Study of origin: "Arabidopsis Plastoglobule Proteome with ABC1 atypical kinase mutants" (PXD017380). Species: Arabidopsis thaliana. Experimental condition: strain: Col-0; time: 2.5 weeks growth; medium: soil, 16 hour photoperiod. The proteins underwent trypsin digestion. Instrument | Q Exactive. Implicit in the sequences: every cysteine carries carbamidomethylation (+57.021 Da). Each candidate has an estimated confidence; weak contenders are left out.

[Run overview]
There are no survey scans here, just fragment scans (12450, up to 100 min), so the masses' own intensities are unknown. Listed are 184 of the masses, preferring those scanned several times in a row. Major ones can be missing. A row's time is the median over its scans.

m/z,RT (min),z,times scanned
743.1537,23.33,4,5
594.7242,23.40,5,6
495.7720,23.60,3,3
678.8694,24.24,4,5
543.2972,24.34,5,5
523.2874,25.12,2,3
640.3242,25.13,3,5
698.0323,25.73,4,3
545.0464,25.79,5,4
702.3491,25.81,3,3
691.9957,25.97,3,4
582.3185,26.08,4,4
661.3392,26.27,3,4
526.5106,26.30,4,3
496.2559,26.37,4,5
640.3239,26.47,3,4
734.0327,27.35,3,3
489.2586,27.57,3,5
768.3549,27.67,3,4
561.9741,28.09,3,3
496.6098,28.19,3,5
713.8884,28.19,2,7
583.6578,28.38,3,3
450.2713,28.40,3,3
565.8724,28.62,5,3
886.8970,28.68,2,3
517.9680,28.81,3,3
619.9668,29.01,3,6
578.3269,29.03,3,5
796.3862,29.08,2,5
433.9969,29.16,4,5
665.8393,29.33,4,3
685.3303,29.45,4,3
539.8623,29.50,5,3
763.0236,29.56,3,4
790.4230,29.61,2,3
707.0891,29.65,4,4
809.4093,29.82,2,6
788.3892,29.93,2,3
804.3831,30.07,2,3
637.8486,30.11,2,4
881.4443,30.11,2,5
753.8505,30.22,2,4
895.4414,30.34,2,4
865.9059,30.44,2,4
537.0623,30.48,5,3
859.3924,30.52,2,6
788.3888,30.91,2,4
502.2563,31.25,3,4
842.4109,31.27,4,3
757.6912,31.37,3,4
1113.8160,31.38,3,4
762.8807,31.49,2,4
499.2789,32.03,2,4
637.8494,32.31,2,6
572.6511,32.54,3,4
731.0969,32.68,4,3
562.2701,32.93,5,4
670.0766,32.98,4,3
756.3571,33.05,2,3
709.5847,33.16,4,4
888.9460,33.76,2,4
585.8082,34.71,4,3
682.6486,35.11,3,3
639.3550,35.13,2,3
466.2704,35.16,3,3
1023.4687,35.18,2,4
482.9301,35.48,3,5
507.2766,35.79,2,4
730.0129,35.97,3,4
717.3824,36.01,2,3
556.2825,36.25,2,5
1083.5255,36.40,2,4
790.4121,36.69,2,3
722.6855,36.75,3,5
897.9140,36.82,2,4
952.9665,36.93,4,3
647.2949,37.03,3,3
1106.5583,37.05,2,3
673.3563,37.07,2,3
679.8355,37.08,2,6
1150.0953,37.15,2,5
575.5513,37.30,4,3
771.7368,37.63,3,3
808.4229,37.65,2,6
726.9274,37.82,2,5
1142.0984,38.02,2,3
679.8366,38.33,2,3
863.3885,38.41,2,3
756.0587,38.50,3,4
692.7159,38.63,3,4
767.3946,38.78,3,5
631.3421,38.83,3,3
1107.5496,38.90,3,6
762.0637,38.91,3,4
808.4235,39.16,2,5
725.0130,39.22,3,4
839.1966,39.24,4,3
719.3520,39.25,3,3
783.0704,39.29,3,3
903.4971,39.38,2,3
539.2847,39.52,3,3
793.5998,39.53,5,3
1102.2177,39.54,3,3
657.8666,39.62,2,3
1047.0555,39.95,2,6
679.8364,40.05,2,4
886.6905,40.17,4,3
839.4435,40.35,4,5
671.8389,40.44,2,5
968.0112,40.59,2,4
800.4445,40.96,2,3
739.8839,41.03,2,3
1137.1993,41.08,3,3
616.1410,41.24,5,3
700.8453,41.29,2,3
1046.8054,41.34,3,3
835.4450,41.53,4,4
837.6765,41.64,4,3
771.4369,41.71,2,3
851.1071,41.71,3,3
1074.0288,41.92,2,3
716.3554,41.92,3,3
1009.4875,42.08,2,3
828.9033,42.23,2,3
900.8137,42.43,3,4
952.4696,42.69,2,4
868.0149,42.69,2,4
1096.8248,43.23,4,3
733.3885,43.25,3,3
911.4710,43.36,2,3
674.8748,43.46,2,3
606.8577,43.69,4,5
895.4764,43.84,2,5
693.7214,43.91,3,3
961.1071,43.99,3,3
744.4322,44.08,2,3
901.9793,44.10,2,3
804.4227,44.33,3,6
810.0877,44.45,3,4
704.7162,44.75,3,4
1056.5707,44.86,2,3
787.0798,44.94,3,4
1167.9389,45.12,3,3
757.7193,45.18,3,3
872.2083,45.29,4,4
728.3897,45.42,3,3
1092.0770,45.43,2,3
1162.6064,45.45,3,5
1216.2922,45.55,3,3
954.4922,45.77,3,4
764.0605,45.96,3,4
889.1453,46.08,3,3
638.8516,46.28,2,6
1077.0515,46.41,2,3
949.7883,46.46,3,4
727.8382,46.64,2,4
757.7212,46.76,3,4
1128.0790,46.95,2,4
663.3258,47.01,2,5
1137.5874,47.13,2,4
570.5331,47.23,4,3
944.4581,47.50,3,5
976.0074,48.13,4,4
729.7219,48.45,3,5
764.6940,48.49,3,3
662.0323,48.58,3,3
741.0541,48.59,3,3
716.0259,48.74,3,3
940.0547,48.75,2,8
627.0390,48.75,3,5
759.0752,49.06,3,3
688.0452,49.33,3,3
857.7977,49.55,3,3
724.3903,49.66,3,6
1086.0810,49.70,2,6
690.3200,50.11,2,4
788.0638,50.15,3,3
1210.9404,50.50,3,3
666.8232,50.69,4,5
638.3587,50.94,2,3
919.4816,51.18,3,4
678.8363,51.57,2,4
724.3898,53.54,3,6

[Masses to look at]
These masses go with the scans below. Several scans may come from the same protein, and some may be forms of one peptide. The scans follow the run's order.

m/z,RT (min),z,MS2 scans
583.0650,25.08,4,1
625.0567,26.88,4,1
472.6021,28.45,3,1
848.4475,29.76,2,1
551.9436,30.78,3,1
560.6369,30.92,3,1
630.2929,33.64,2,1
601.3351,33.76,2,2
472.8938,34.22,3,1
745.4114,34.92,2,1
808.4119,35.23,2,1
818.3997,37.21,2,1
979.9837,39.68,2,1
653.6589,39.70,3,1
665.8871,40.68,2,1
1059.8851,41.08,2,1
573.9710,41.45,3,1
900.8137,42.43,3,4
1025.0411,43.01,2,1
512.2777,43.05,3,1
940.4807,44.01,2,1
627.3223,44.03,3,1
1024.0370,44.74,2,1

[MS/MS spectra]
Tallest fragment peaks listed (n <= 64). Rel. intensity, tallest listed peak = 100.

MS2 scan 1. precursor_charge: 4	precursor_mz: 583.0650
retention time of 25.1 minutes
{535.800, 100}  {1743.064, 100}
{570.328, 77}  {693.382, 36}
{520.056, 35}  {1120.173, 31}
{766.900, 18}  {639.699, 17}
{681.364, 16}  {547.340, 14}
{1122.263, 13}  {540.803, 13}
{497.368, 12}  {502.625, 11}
Proposed peptide: GKPPRPVPLSPSDGM(ox)VQPTQPK
Conf.: 60%
Other contenders: none of these, probability 40%
Labelled peaks: y5 (570.328) | y6-NH3 (681.364) | b14(2+) (693.382) | b15(2+) (766.900)

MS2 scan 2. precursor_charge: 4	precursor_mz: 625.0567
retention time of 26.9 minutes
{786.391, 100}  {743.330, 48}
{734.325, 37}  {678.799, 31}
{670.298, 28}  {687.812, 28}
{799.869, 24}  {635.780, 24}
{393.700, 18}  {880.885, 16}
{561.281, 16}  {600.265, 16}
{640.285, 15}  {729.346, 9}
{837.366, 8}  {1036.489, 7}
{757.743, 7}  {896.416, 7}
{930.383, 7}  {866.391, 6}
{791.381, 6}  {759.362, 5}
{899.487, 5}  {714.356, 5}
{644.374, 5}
Proposed peptide: KTDDVEAHTSDASQLIPQHNYK
Conf.: 90%
Labelled peaks: y6(2+) (393.700) | y4 (561.281) | b11(2+) (600.265) | b12(2+) (635.780) | internal-PQHNY (640.285) | b14-H2O(2+) (734.325) | b14(2+) (743.330) | b7 (759.362) | y6 (786.391) | b15(2+) (799.869) | b8 (896.416) | y7 (899.487)

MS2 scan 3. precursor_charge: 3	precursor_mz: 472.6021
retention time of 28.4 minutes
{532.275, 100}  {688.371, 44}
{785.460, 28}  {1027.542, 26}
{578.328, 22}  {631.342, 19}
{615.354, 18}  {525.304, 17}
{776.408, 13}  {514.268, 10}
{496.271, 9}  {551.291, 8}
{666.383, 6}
Proposed peptide: FIKPELGVGEQAK
Conf.: 99%
Labelled peaks: y10(2+) (514.268) | y5 (532.275) | y11(2+) (578.328) | b5 (615.354) | y6 (631.342) | y7 (688.371) | b7 (785.460) | y10 (1027.542)

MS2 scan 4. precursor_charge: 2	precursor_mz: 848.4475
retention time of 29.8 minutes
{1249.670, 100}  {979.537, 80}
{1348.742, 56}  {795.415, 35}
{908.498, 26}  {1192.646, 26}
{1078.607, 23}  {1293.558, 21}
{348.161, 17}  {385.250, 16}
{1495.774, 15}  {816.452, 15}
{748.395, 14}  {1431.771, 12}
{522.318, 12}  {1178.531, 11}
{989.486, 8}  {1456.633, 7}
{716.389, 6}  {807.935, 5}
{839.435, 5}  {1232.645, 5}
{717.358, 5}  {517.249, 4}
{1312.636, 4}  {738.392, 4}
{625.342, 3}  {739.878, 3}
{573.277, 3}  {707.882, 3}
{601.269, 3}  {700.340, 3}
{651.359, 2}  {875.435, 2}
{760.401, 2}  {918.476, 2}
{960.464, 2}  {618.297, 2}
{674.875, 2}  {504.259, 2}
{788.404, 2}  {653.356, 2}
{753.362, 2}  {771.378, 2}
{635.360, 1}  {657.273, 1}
Proposed peptide: TVM(ox)VGNVALGSEHPIR
Conf.: 99%
Labelled peaks: b3 (348.161) | b5 (504.259) | y4 (522.318) | b6-NH3 (601.269) | b6 (618.297) | y12(2+) (625.342) | y5 (651.359) | y13(2+) (674.875) | b7-NH3 (700.340) | y14-CH4SO(2+) (716.389) | b7 (717.358) | y6 (738.392) | y14-NH3(2+) (739.878) | y14(2+) (748.395) | b8-NH3 (771.378) | b8 (788.404) | y7 (795.415) | prec-CH4SO(2+) (816.452) | prec-H2O(2+) (839.435) | y8 (908.498) | y9 (979.537) | y10 (1078.607) | y11 (1192.646) | y12-NH3 (1232.645) | y12 (1249.670) | y13 (1348.742) | y14-CH4SO (1431.771) | y14 (1495.774)
Probable second peptide in the scan: GLAYDTSDDQQDITR (2+), giving y6 (760.401) | y10 (1178.531) | y11 (1293.558) | y12 (1456.633)

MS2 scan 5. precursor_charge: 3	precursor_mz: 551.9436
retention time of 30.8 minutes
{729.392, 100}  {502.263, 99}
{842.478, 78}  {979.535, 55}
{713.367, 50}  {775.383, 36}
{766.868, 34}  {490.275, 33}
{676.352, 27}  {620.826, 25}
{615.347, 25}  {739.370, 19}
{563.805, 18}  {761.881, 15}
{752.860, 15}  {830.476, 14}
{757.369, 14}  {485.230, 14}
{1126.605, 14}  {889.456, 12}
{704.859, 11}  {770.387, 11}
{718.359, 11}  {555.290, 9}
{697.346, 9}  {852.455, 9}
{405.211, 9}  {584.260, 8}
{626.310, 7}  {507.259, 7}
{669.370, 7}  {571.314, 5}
Proposed peptide: NNGQNFHINLPTER
Conf.: 99%
Labelled peaks: y3 (405.211) | y8(2+) (490.275) | y4 (502.263) | y9-NH3(2+) (555.290) | y9(2+) (563.805) | y5 (615.347) | y10(2+) (620.826) | y12-NH3(2+) (704.859) | y12(2+) (713.367) | y6 (729.392) | y13-NH3(2+) (761.881) | y13(2+) (770.387) | y7 (842.478) | y8 (979.535) | y9 (1126.605)

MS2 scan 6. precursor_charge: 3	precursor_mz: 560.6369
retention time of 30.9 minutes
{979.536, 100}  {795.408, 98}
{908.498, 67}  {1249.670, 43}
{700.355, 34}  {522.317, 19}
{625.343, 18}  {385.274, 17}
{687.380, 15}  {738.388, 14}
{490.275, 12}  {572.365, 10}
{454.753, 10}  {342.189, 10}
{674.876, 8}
Relative to scan 4, this peptide measures about 15.99 Da lighter. The peaks in common include scan 4's y4, y6, y7, y8, y9, y12, y12(2+) and y13(2+).
Proposed peptide: TVMVGNVALGSEHPIR
Conf.: 90%
Labelled peaks: y8(2+) (454.753) | y9(2+) (490.275) | y4 (522.317) | y12(2+) (625.343) | y13(2+) (674.876) | y6 (738.388) | y7 (795.408) | y8 (908.498) | y9 (979.536) | y12 (1249.670)

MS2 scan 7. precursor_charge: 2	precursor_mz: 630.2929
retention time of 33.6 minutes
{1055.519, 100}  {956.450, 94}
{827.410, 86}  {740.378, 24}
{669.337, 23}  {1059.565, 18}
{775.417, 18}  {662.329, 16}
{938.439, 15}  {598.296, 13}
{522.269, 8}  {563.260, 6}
Proposed peptide: GM(ox)VESAFEFAR
Conf.: 99%
Labelled peaks: y4 (522.269) | prec-CH4SO(2+) (598.296) | y5 (669.337) | y6 (740.378) | y7 (827.410) | y8-H2O (938.439) | y8 (956.450) | y9 (1055.519)

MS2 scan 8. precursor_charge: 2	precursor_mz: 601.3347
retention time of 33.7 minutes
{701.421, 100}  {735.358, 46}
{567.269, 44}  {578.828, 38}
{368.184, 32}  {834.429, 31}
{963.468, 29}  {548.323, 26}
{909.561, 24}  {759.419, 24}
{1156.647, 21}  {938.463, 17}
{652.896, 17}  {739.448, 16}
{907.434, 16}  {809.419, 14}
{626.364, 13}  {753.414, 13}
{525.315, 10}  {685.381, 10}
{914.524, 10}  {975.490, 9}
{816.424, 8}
Proposed peptide: YEGLLTPVGPR
Conf.: 90%
Labelled peaks: y5 (525.315) | y6 (626.364) | y7 (739.448) | y9 (909.561)

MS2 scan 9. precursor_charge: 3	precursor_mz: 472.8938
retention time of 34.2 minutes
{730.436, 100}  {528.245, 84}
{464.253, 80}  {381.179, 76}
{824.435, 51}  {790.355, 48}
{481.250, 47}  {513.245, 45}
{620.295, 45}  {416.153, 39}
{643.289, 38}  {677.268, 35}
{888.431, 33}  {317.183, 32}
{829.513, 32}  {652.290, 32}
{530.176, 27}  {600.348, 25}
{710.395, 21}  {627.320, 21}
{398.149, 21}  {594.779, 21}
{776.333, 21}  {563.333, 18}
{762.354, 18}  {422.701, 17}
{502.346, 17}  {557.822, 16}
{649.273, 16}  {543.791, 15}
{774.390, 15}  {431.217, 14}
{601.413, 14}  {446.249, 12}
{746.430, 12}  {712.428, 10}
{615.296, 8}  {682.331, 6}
Proposed peptide: LDYHNFVFSM(ox)K
Conf.: 99%
Labelled peaks: y3-CH4SO (317.183) | y3 (381.179) | y4-CH4SO (464.253) | y8-CH4SO(2+) (481.250) | y8(2+) (513.245) | y4 (528.245) | y9(2+) (594.779) | y10-CH4SO(2+) (620.295) | y5 (627.320) | b5 (643.289) | y10(2+) (652.290) | a6 (762.354) | y6 (774.390) | b6 (790.355) | y7-CH4SO (824.435) | y7 (888.431)

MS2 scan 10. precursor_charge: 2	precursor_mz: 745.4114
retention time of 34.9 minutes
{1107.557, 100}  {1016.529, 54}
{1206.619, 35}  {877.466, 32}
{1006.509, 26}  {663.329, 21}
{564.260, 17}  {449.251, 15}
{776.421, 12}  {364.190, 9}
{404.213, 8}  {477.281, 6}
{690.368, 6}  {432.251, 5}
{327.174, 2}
Proposed peptide: LGLVTETLVDSNTK
Conf.: 99%
Labelled peaks: y5 (564.260) | y6 (663.329) | y7 (776.421) | y8 (877.466) | y9 (1006.509) | y10 (1107.557) | y11 (1206.619)

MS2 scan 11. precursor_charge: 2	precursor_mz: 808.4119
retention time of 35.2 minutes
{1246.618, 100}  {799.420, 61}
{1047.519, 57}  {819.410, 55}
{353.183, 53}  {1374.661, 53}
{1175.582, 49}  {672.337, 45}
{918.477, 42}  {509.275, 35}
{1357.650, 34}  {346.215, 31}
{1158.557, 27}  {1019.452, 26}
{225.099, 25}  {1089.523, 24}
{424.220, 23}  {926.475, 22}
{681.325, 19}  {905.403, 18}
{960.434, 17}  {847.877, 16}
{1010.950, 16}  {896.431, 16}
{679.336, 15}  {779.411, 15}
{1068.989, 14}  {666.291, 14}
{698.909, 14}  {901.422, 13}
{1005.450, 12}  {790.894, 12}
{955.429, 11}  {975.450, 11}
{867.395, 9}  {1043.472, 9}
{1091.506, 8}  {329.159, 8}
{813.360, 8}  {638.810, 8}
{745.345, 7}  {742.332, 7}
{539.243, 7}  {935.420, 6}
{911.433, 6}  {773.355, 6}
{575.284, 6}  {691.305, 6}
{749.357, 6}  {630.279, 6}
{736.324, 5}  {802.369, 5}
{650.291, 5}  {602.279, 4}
Proposed peptide: QLQAQEVFYYAQK
Conf.: 99%
Labelled peaks: b3-NH3 (353.183) | b4-NH3 (424.220) | y4 (509.275) | y5 (672.337) | b6-NH3 (681.325) | b7-H2O (779.411) | y6 (819.410) | y7 (918.477) | b8-H2O (926.475) | y8 (1047.519) | y9-NH3 (1158.557) | y9 (1175.582) | y10 (1246.618) | y11-NH3 (1357.650)

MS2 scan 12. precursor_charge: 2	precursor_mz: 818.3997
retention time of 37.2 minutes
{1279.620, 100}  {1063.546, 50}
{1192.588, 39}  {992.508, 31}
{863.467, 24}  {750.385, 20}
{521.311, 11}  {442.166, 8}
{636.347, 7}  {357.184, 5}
Proposed peptide: DGALSEAELNDFQVK
Conf.: 99%
Labelled peaks: y4 (521.311) | y6 (750.385) | y7 (863.467) | y8 (992.508) | y9 (1063.546) | y10 (1192.588) | y11 (1279.620)

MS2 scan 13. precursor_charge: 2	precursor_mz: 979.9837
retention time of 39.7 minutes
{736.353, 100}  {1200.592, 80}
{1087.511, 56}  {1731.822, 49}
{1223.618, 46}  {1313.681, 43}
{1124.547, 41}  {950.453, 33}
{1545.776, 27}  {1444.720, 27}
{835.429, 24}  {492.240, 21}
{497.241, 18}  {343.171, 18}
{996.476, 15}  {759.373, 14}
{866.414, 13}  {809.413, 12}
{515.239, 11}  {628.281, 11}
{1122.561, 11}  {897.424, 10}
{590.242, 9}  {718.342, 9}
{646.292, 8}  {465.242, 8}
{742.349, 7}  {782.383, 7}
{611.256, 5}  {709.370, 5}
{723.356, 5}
Proposed peptide: NIDATMILHDVPFTEDK
Conf.: 99%
Labelled peaks: y4 (492.240) | b5-H2O (497.241) | b5 (515.239) | b6-H2O (628.281) | b6 (646.292) | y6-H2O (718.342) | y6 (736.353) | b7-NH3 (742.349) | b7 (759.373) | y7 (835.429) | y15(2+) (866.414) | y8 (950.453) | y9 (1087.511) | b10 (1124.547) | y10 (1200.592) | b11 (1223.618) | y11 (1313.681) | y12 (1444.720) | y13 (1545.776) | y15 (1731.822)

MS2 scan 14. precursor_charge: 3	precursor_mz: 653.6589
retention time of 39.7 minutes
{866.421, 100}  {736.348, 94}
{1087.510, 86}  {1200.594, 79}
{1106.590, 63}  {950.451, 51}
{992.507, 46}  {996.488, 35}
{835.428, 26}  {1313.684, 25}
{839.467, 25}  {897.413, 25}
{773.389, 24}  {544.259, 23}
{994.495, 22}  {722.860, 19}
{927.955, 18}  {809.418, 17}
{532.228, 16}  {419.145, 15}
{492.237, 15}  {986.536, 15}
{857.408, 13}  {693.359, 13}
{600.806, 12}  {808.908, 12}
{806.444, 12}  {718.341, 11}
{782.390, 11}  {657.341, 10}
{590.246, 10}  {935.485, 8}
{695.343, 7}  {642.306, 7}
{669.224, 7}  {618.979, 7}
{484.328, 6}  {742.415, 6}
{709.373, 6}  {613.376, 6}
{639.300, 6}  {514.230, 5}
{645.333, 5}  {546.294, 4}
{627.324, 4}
Same neutral mass as scan 13, at another charge and at about the same time. The peaks in common include scan 13's y4, y6, y7, y8, y9, y10, y11 and y15(2+).
Proposed peptide: NIDATMILHDVPFTEDK
Conf.: 99%
Labelled peaks: y4 (492.237) | y9(2+) (544.259) | internal-PFTED (590.246) | y10(2+) (600.806) | y5 (639.300) | y11(2+) (657.341) | y6-H2O (718.341) | y12(2+) (722.860) | y6 (736.348) | y13(2+) (773.389) | y14(2+) (808.908) | y7 (835.428) | y15-H2O(2+) (857.408) | y15(2+) (866.421) | y8 (950.451) | y9 (1087.510) | y10 (1200.594) | y11 (1313.684)

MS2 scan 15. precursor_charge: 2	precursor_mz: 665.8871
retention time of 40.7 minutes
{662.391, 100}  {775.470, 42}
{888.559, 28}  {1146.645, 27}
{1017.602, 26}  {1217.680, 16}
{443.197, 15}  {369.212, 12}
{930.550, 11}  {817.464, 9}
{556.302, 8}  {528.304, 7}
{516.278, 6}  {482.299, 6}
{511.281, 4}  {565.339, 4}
Proposed peptide: LAEELLPSAIFK
Conf.: 99%
Labelled peaks: internal-LPSA (369.212) | a5 (528.304) | b5 (556.302) | y5 (565.339) | y6 (662.391) | y7 (775.470) | y8 (888.559) | y9 (1017.602) | y10 (1146.645) | y11 (1217.680)

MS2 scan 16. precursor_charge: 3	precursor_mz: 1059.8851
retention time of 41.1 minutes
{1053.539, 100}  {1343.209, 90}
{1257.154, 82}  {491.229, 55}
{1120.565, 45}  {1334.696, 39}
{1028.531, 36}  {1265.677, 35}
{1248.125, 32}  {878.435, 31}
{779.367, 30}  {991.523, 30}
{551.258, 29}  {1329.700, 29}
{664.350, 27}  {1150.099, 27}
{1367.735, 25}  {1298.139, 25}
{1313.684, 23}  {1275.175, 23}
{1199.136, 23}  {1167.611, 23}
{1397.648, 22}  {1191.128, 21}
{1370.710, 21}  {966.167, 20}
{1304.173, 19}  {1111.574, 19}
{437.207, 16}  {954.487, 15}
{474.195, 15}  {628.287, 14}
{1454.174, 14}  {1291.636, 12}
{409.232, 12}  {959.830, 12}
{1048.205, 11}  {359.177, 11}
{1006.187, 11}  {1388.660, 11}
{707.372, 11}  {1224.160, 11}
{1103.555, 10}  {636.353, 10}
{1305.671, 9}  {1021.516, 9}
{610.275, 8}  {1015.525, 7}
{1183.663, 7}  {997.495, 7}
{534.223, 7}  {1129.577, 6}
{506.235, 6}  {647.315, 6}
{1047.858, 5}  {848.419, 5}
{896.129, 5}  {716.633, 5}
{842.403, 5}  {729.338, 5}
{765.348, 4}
Proposed peptide: unknown

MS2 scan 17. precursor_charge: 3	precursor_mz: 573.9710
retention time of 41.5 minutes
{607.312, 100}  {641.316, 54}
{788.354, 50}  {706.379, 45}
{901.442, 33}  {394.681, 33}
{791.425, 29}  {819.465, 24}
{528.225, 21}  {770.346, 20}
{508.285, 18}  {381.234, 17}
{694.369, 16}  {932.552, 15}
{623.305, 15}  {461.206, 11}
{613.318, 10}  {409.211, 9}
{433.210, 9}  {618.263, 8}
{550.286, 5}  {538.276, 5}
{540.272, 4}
Proposed peptide: TPEEALM(ox)ILVPEAYK
Conf.: 85%
Other contenders: none of these, probability 15%
Labelled peaks: internal-EALM(ox) (461.206) | b5 (528.225) | internal-PEEAL (540.272) | y5 (607.312) | a6 (613.318) | b6-H2O (623.305) | b6 (641.316) | y6 (706.379) | b7-H2O (770.346) | b7 (788.354) | y7 (819.465) | b8 (901.442) | y8 (932.552)

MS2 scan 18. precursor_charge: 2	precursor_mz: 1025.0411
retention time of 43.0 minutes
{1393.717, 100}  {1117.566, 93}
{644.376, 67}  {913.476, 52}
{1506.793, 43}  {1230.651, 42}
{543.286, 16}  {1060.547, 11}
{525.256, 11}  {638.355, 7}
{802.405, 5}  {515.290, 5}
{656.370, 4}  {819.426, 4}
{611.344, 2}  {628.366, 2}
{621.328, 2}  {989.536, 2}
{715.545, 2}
Proposed peptide: SVENLIYIGFPGDPSTAIR
Conf.: 90%
Labelled peaks: b5 (543.286) | a6 (628.366) | b6-H2O (638.355) | y6 (644.376) | b6 (656.370) | b7-NH3 (802.405) | b7 (819.426) | y9 (913.476) | b9 (989.536) | y10 (1060.547) | y11 (1117.566) | y12 (1230.651) | y13 (1393.717) | y14 (1506.793)

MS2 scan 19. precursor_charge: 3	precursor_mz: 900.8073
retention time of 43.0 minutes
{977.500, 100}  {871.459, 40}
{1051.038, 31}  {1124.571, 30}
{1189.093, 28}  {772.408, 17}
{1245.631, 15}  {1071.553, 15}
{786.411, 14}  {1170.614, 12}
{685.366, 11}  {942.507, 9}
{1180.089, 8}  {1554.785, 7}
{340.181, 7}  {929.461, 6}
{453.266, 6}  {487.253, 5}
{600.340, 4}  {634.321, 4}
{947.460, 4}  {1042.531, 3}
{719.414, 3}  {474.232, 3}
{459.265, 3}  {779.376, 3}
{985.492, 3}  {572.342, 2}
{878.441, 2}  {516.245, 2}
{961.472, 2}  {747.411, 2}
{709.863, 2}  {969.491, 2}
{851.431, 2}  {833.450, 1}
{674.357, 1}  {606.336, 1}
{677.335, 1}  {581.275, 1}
Proposed peptide: LPIEFFPDGIPVTIVDTSSRPEDR
Conf.: 90%
Labelled peaks: b4 (453.266) | y8(2+) (474.232) | internal-PIEF (487.253) | y4 (516.245) | y10(2+) (581.275) | b5 (600.340) | internal-PIEFF (634.321) | a6 (719.414) | b6 (747.411) | y14(2+) (786.411) | y16(2+) (871.459) | y8 (947.460) | y18(2+) (977.500) | y19-NH3(2+) (1042.531) | y19(2+) (1051.038) | y20(2+) (1124.571) | y21-H2O(2+) (1180.089) | y21(2+) (1189.093) | y22(2+) (1245.631) | y14-NH3 (1554.785)

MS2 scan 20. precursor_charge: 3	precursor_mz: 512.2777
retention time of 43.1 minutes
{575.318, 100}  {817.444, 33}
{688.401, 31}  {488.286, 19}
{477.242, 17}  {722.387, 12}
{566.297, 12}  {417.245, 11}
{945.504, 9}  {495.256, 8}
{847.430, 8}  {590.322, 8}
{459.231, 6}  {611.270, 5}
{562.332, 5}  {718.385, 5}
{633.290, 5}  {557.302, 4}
Proposed peptide: TLFDLQEISAEIR
Conf.: 99%
Labelled peaks: y3 (417.245) | b4-H2O (459.231) | b4 (477.242) | y4 (488.286) | y5-H2O (557.302) | y5 (575.318) | b5 (590.322) | y6 (688.401) | b6 (718.385) | y7 (817.444) | b7 (847.430) | y8 (945.504)

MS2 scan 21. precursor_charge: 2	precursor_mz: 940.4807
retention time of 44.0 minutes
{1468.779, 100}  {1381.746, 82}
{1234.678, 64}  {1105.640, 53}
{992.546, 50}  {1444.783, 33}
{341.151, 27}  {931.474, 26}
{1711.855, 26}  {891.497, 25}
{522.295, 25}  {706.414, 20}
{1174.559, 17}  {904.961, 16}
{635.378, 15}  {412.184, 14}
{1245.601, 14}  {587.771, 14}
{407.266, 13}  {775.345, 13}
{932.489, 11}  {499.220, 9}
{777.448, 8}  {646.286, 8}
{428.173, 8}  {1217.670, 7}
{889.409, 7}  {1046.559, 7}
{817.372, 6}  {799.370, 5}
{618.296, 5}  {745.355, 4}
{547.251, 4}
Proposed peptide: APDQSFELTNAAIDFLK
Conf.: 99%
Labelled peaks: y3 (407.266) | b4 (412.184) | b5 (499.220) | y4 (522.295) | y5 (635.378) | b6 (646.286) | y6 (706.414) | y7 (777.448) | y8 (891.497) | y16(2+) (904.961) | prec-H2O(2+) (931.474) | y9 (992.546) | y10 (1105.640) | b11 (1174.559) | y11 (1234.678) | y12 (1381.746) | y13 (1468.779) | y15 (1711.855)

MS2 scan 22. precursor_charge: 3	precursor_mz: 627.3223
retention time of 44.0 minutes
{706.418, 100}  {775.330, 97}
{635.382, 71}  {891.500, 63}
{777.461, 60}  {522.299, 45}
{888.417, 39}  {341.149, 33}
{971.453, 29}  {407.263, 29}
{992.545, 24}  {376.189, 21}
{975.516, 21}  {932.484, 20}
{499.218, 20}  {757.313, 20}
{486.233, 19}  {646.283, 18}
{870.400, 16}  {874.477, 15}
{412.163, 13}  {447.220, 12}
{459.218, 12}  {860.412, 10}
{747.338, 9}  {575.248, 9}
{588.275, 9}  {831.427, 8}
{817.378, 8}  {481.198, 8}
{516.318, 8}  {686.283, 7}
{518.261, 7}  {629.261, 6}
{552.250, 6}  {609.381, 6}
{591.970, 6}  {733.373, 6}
Same neutral mass as scan 21, in a different charge state and at about the same time. Shared peaks include scan 21's b6, y3, y4, y5, y6, y7, y8 and y9.
Proposed peptide: APDQSFELTNAAIDFLK
Conf.: 99%
Labelled peaks: internal-PDQ (341.149) | internal-IDF (376.189) | y3 (407.263) | b5 (499.218) | y4 (522.299) | internal-PDQSF (575.248) | b6-NH3 (629.261) | y5 (635.382) | b6 (646.283) | y6 (706.418) | a7 (747.338) | b7-H2O (757.313) | b7 (775.330) | y7 (777.461) | b8-H2O (870.400) | y8-NH3 (874.477) | b8 (888.417) | y8 (891.500) | b9-H2O (971.453) | y9-NH3 (975.516) | y9 (992.545)

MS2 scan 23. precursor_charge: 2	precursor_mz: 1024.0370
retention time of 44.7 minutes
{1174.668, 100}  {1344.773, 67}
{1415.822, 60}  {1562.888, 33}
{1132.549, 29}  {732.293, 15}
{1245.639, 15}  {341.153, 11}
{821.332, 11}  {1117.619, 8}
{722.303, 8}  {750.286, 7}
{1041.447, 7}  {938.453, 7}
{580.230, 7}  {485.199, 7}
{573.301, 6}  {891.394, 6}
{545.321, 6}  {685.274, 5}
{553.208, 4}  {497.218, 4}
Proposed peptide: GSPNEFAGIGSTSALLWLAR
Conf.: 90%
Labelled peaks: b5 (485.199) | y4 (545.321) | y10 (1117.619) | y11 (1174.668) | y13 (1344.773) | y14 (1415.822) | y15 (1562.888)

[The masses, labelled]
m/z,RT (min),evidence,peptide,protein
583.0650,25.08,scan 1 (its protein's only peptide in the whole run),GKPPRPVPLSPSDGM(ox)VQPTQPK (uncertain),"Calcium-binding EF hand family protein (A0A654ECX6), if the peptide is right (rests on one peptide)"
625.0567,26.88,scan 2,KTDDVEAHTSDASQLIPQHNYK,hypothetical protein (A0A7G2ESW9)
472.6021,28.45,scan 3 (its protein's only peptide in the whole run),FIKPELGVGEQAK,RER5 (rests on one peptide)
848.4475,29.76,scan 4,TVM(ox)VGNVALGSEHPIR,ISPG
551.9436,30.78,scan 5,NNGQNFHINLPTER,GWD1
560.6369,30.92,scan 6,TVMVGNVALGSEHPIR,ISPG
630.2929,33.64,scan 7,GM(ox)VESAFEFAR,ISPG
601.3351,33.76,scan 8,YEGLLTPVGPR,At2g46910/F14M4.26 (Q93YZ4)
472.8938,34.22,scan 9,LDYHNFVFSM(ox)K,ISPG
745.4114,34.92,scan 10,LGLVTETLVDSNTK,At2g46910/F14M4.26 (Q93YZ4)
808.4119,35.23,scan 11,QLQAQEVFYYAQK,MIRO1
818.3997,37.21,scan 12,DGALSEAELNDFQVK,MIRO1
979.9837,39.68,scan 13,NIDATMILHDVPFTEDK,ISPG
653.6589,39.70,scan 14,NIDATMILHDVPFTEDK,ISPG
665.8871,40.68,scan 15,LAEELLPSAIFK,MIRO1
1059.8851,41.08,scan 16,not assigned,-
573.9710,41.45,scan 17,TPEEALM(ox)ILVPEAYK,GLU1
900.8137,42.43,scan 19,LPIEFFPDGIPVTIVDTSSRPEDR,MIRO1
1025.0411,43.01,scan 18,SVENLIYIGFPGDPSTAIR,MIRO1
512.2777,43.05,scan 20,TLFDLQEISAEIR,ISPG
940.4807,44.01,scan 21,APDQSFELTNAAIDFLK,MIRO1
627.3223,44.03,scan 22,APDQSFELTNAAIDFLK,MIRO1
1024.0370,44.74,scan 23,GSPNEFAGIGSTSALLWLAR,GEP

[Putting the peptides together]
- Scans 4, 6, 7, 9, 13, 14 and 20: 5 peptides of 4-hydroxy-3-methylbut-2-en-1-yl diphosphate synthase (ferredoxin), chloroplastic (ISPG, F4K0E8). These scans cover residues 89-104, 256-266, 271-281, 535-551 and 650-662 of its 741 residues.
- Scans 8 and 10: 2 peptides of At2g46910/F14M4.26 (Q93YZ4). These scans cover residues 404-414 and 696-709 of its 731 residues.
- Scans 11, 12, 15, 18, 19, 21 and 22: 6 peptides of Mitochondrial Rho GTPase 1 (MIRO1, Q8RXF8). These scans cover residues 55-78, 166-178, 215-229, 296-307, 309-325 and 393-411 of its 648 residues.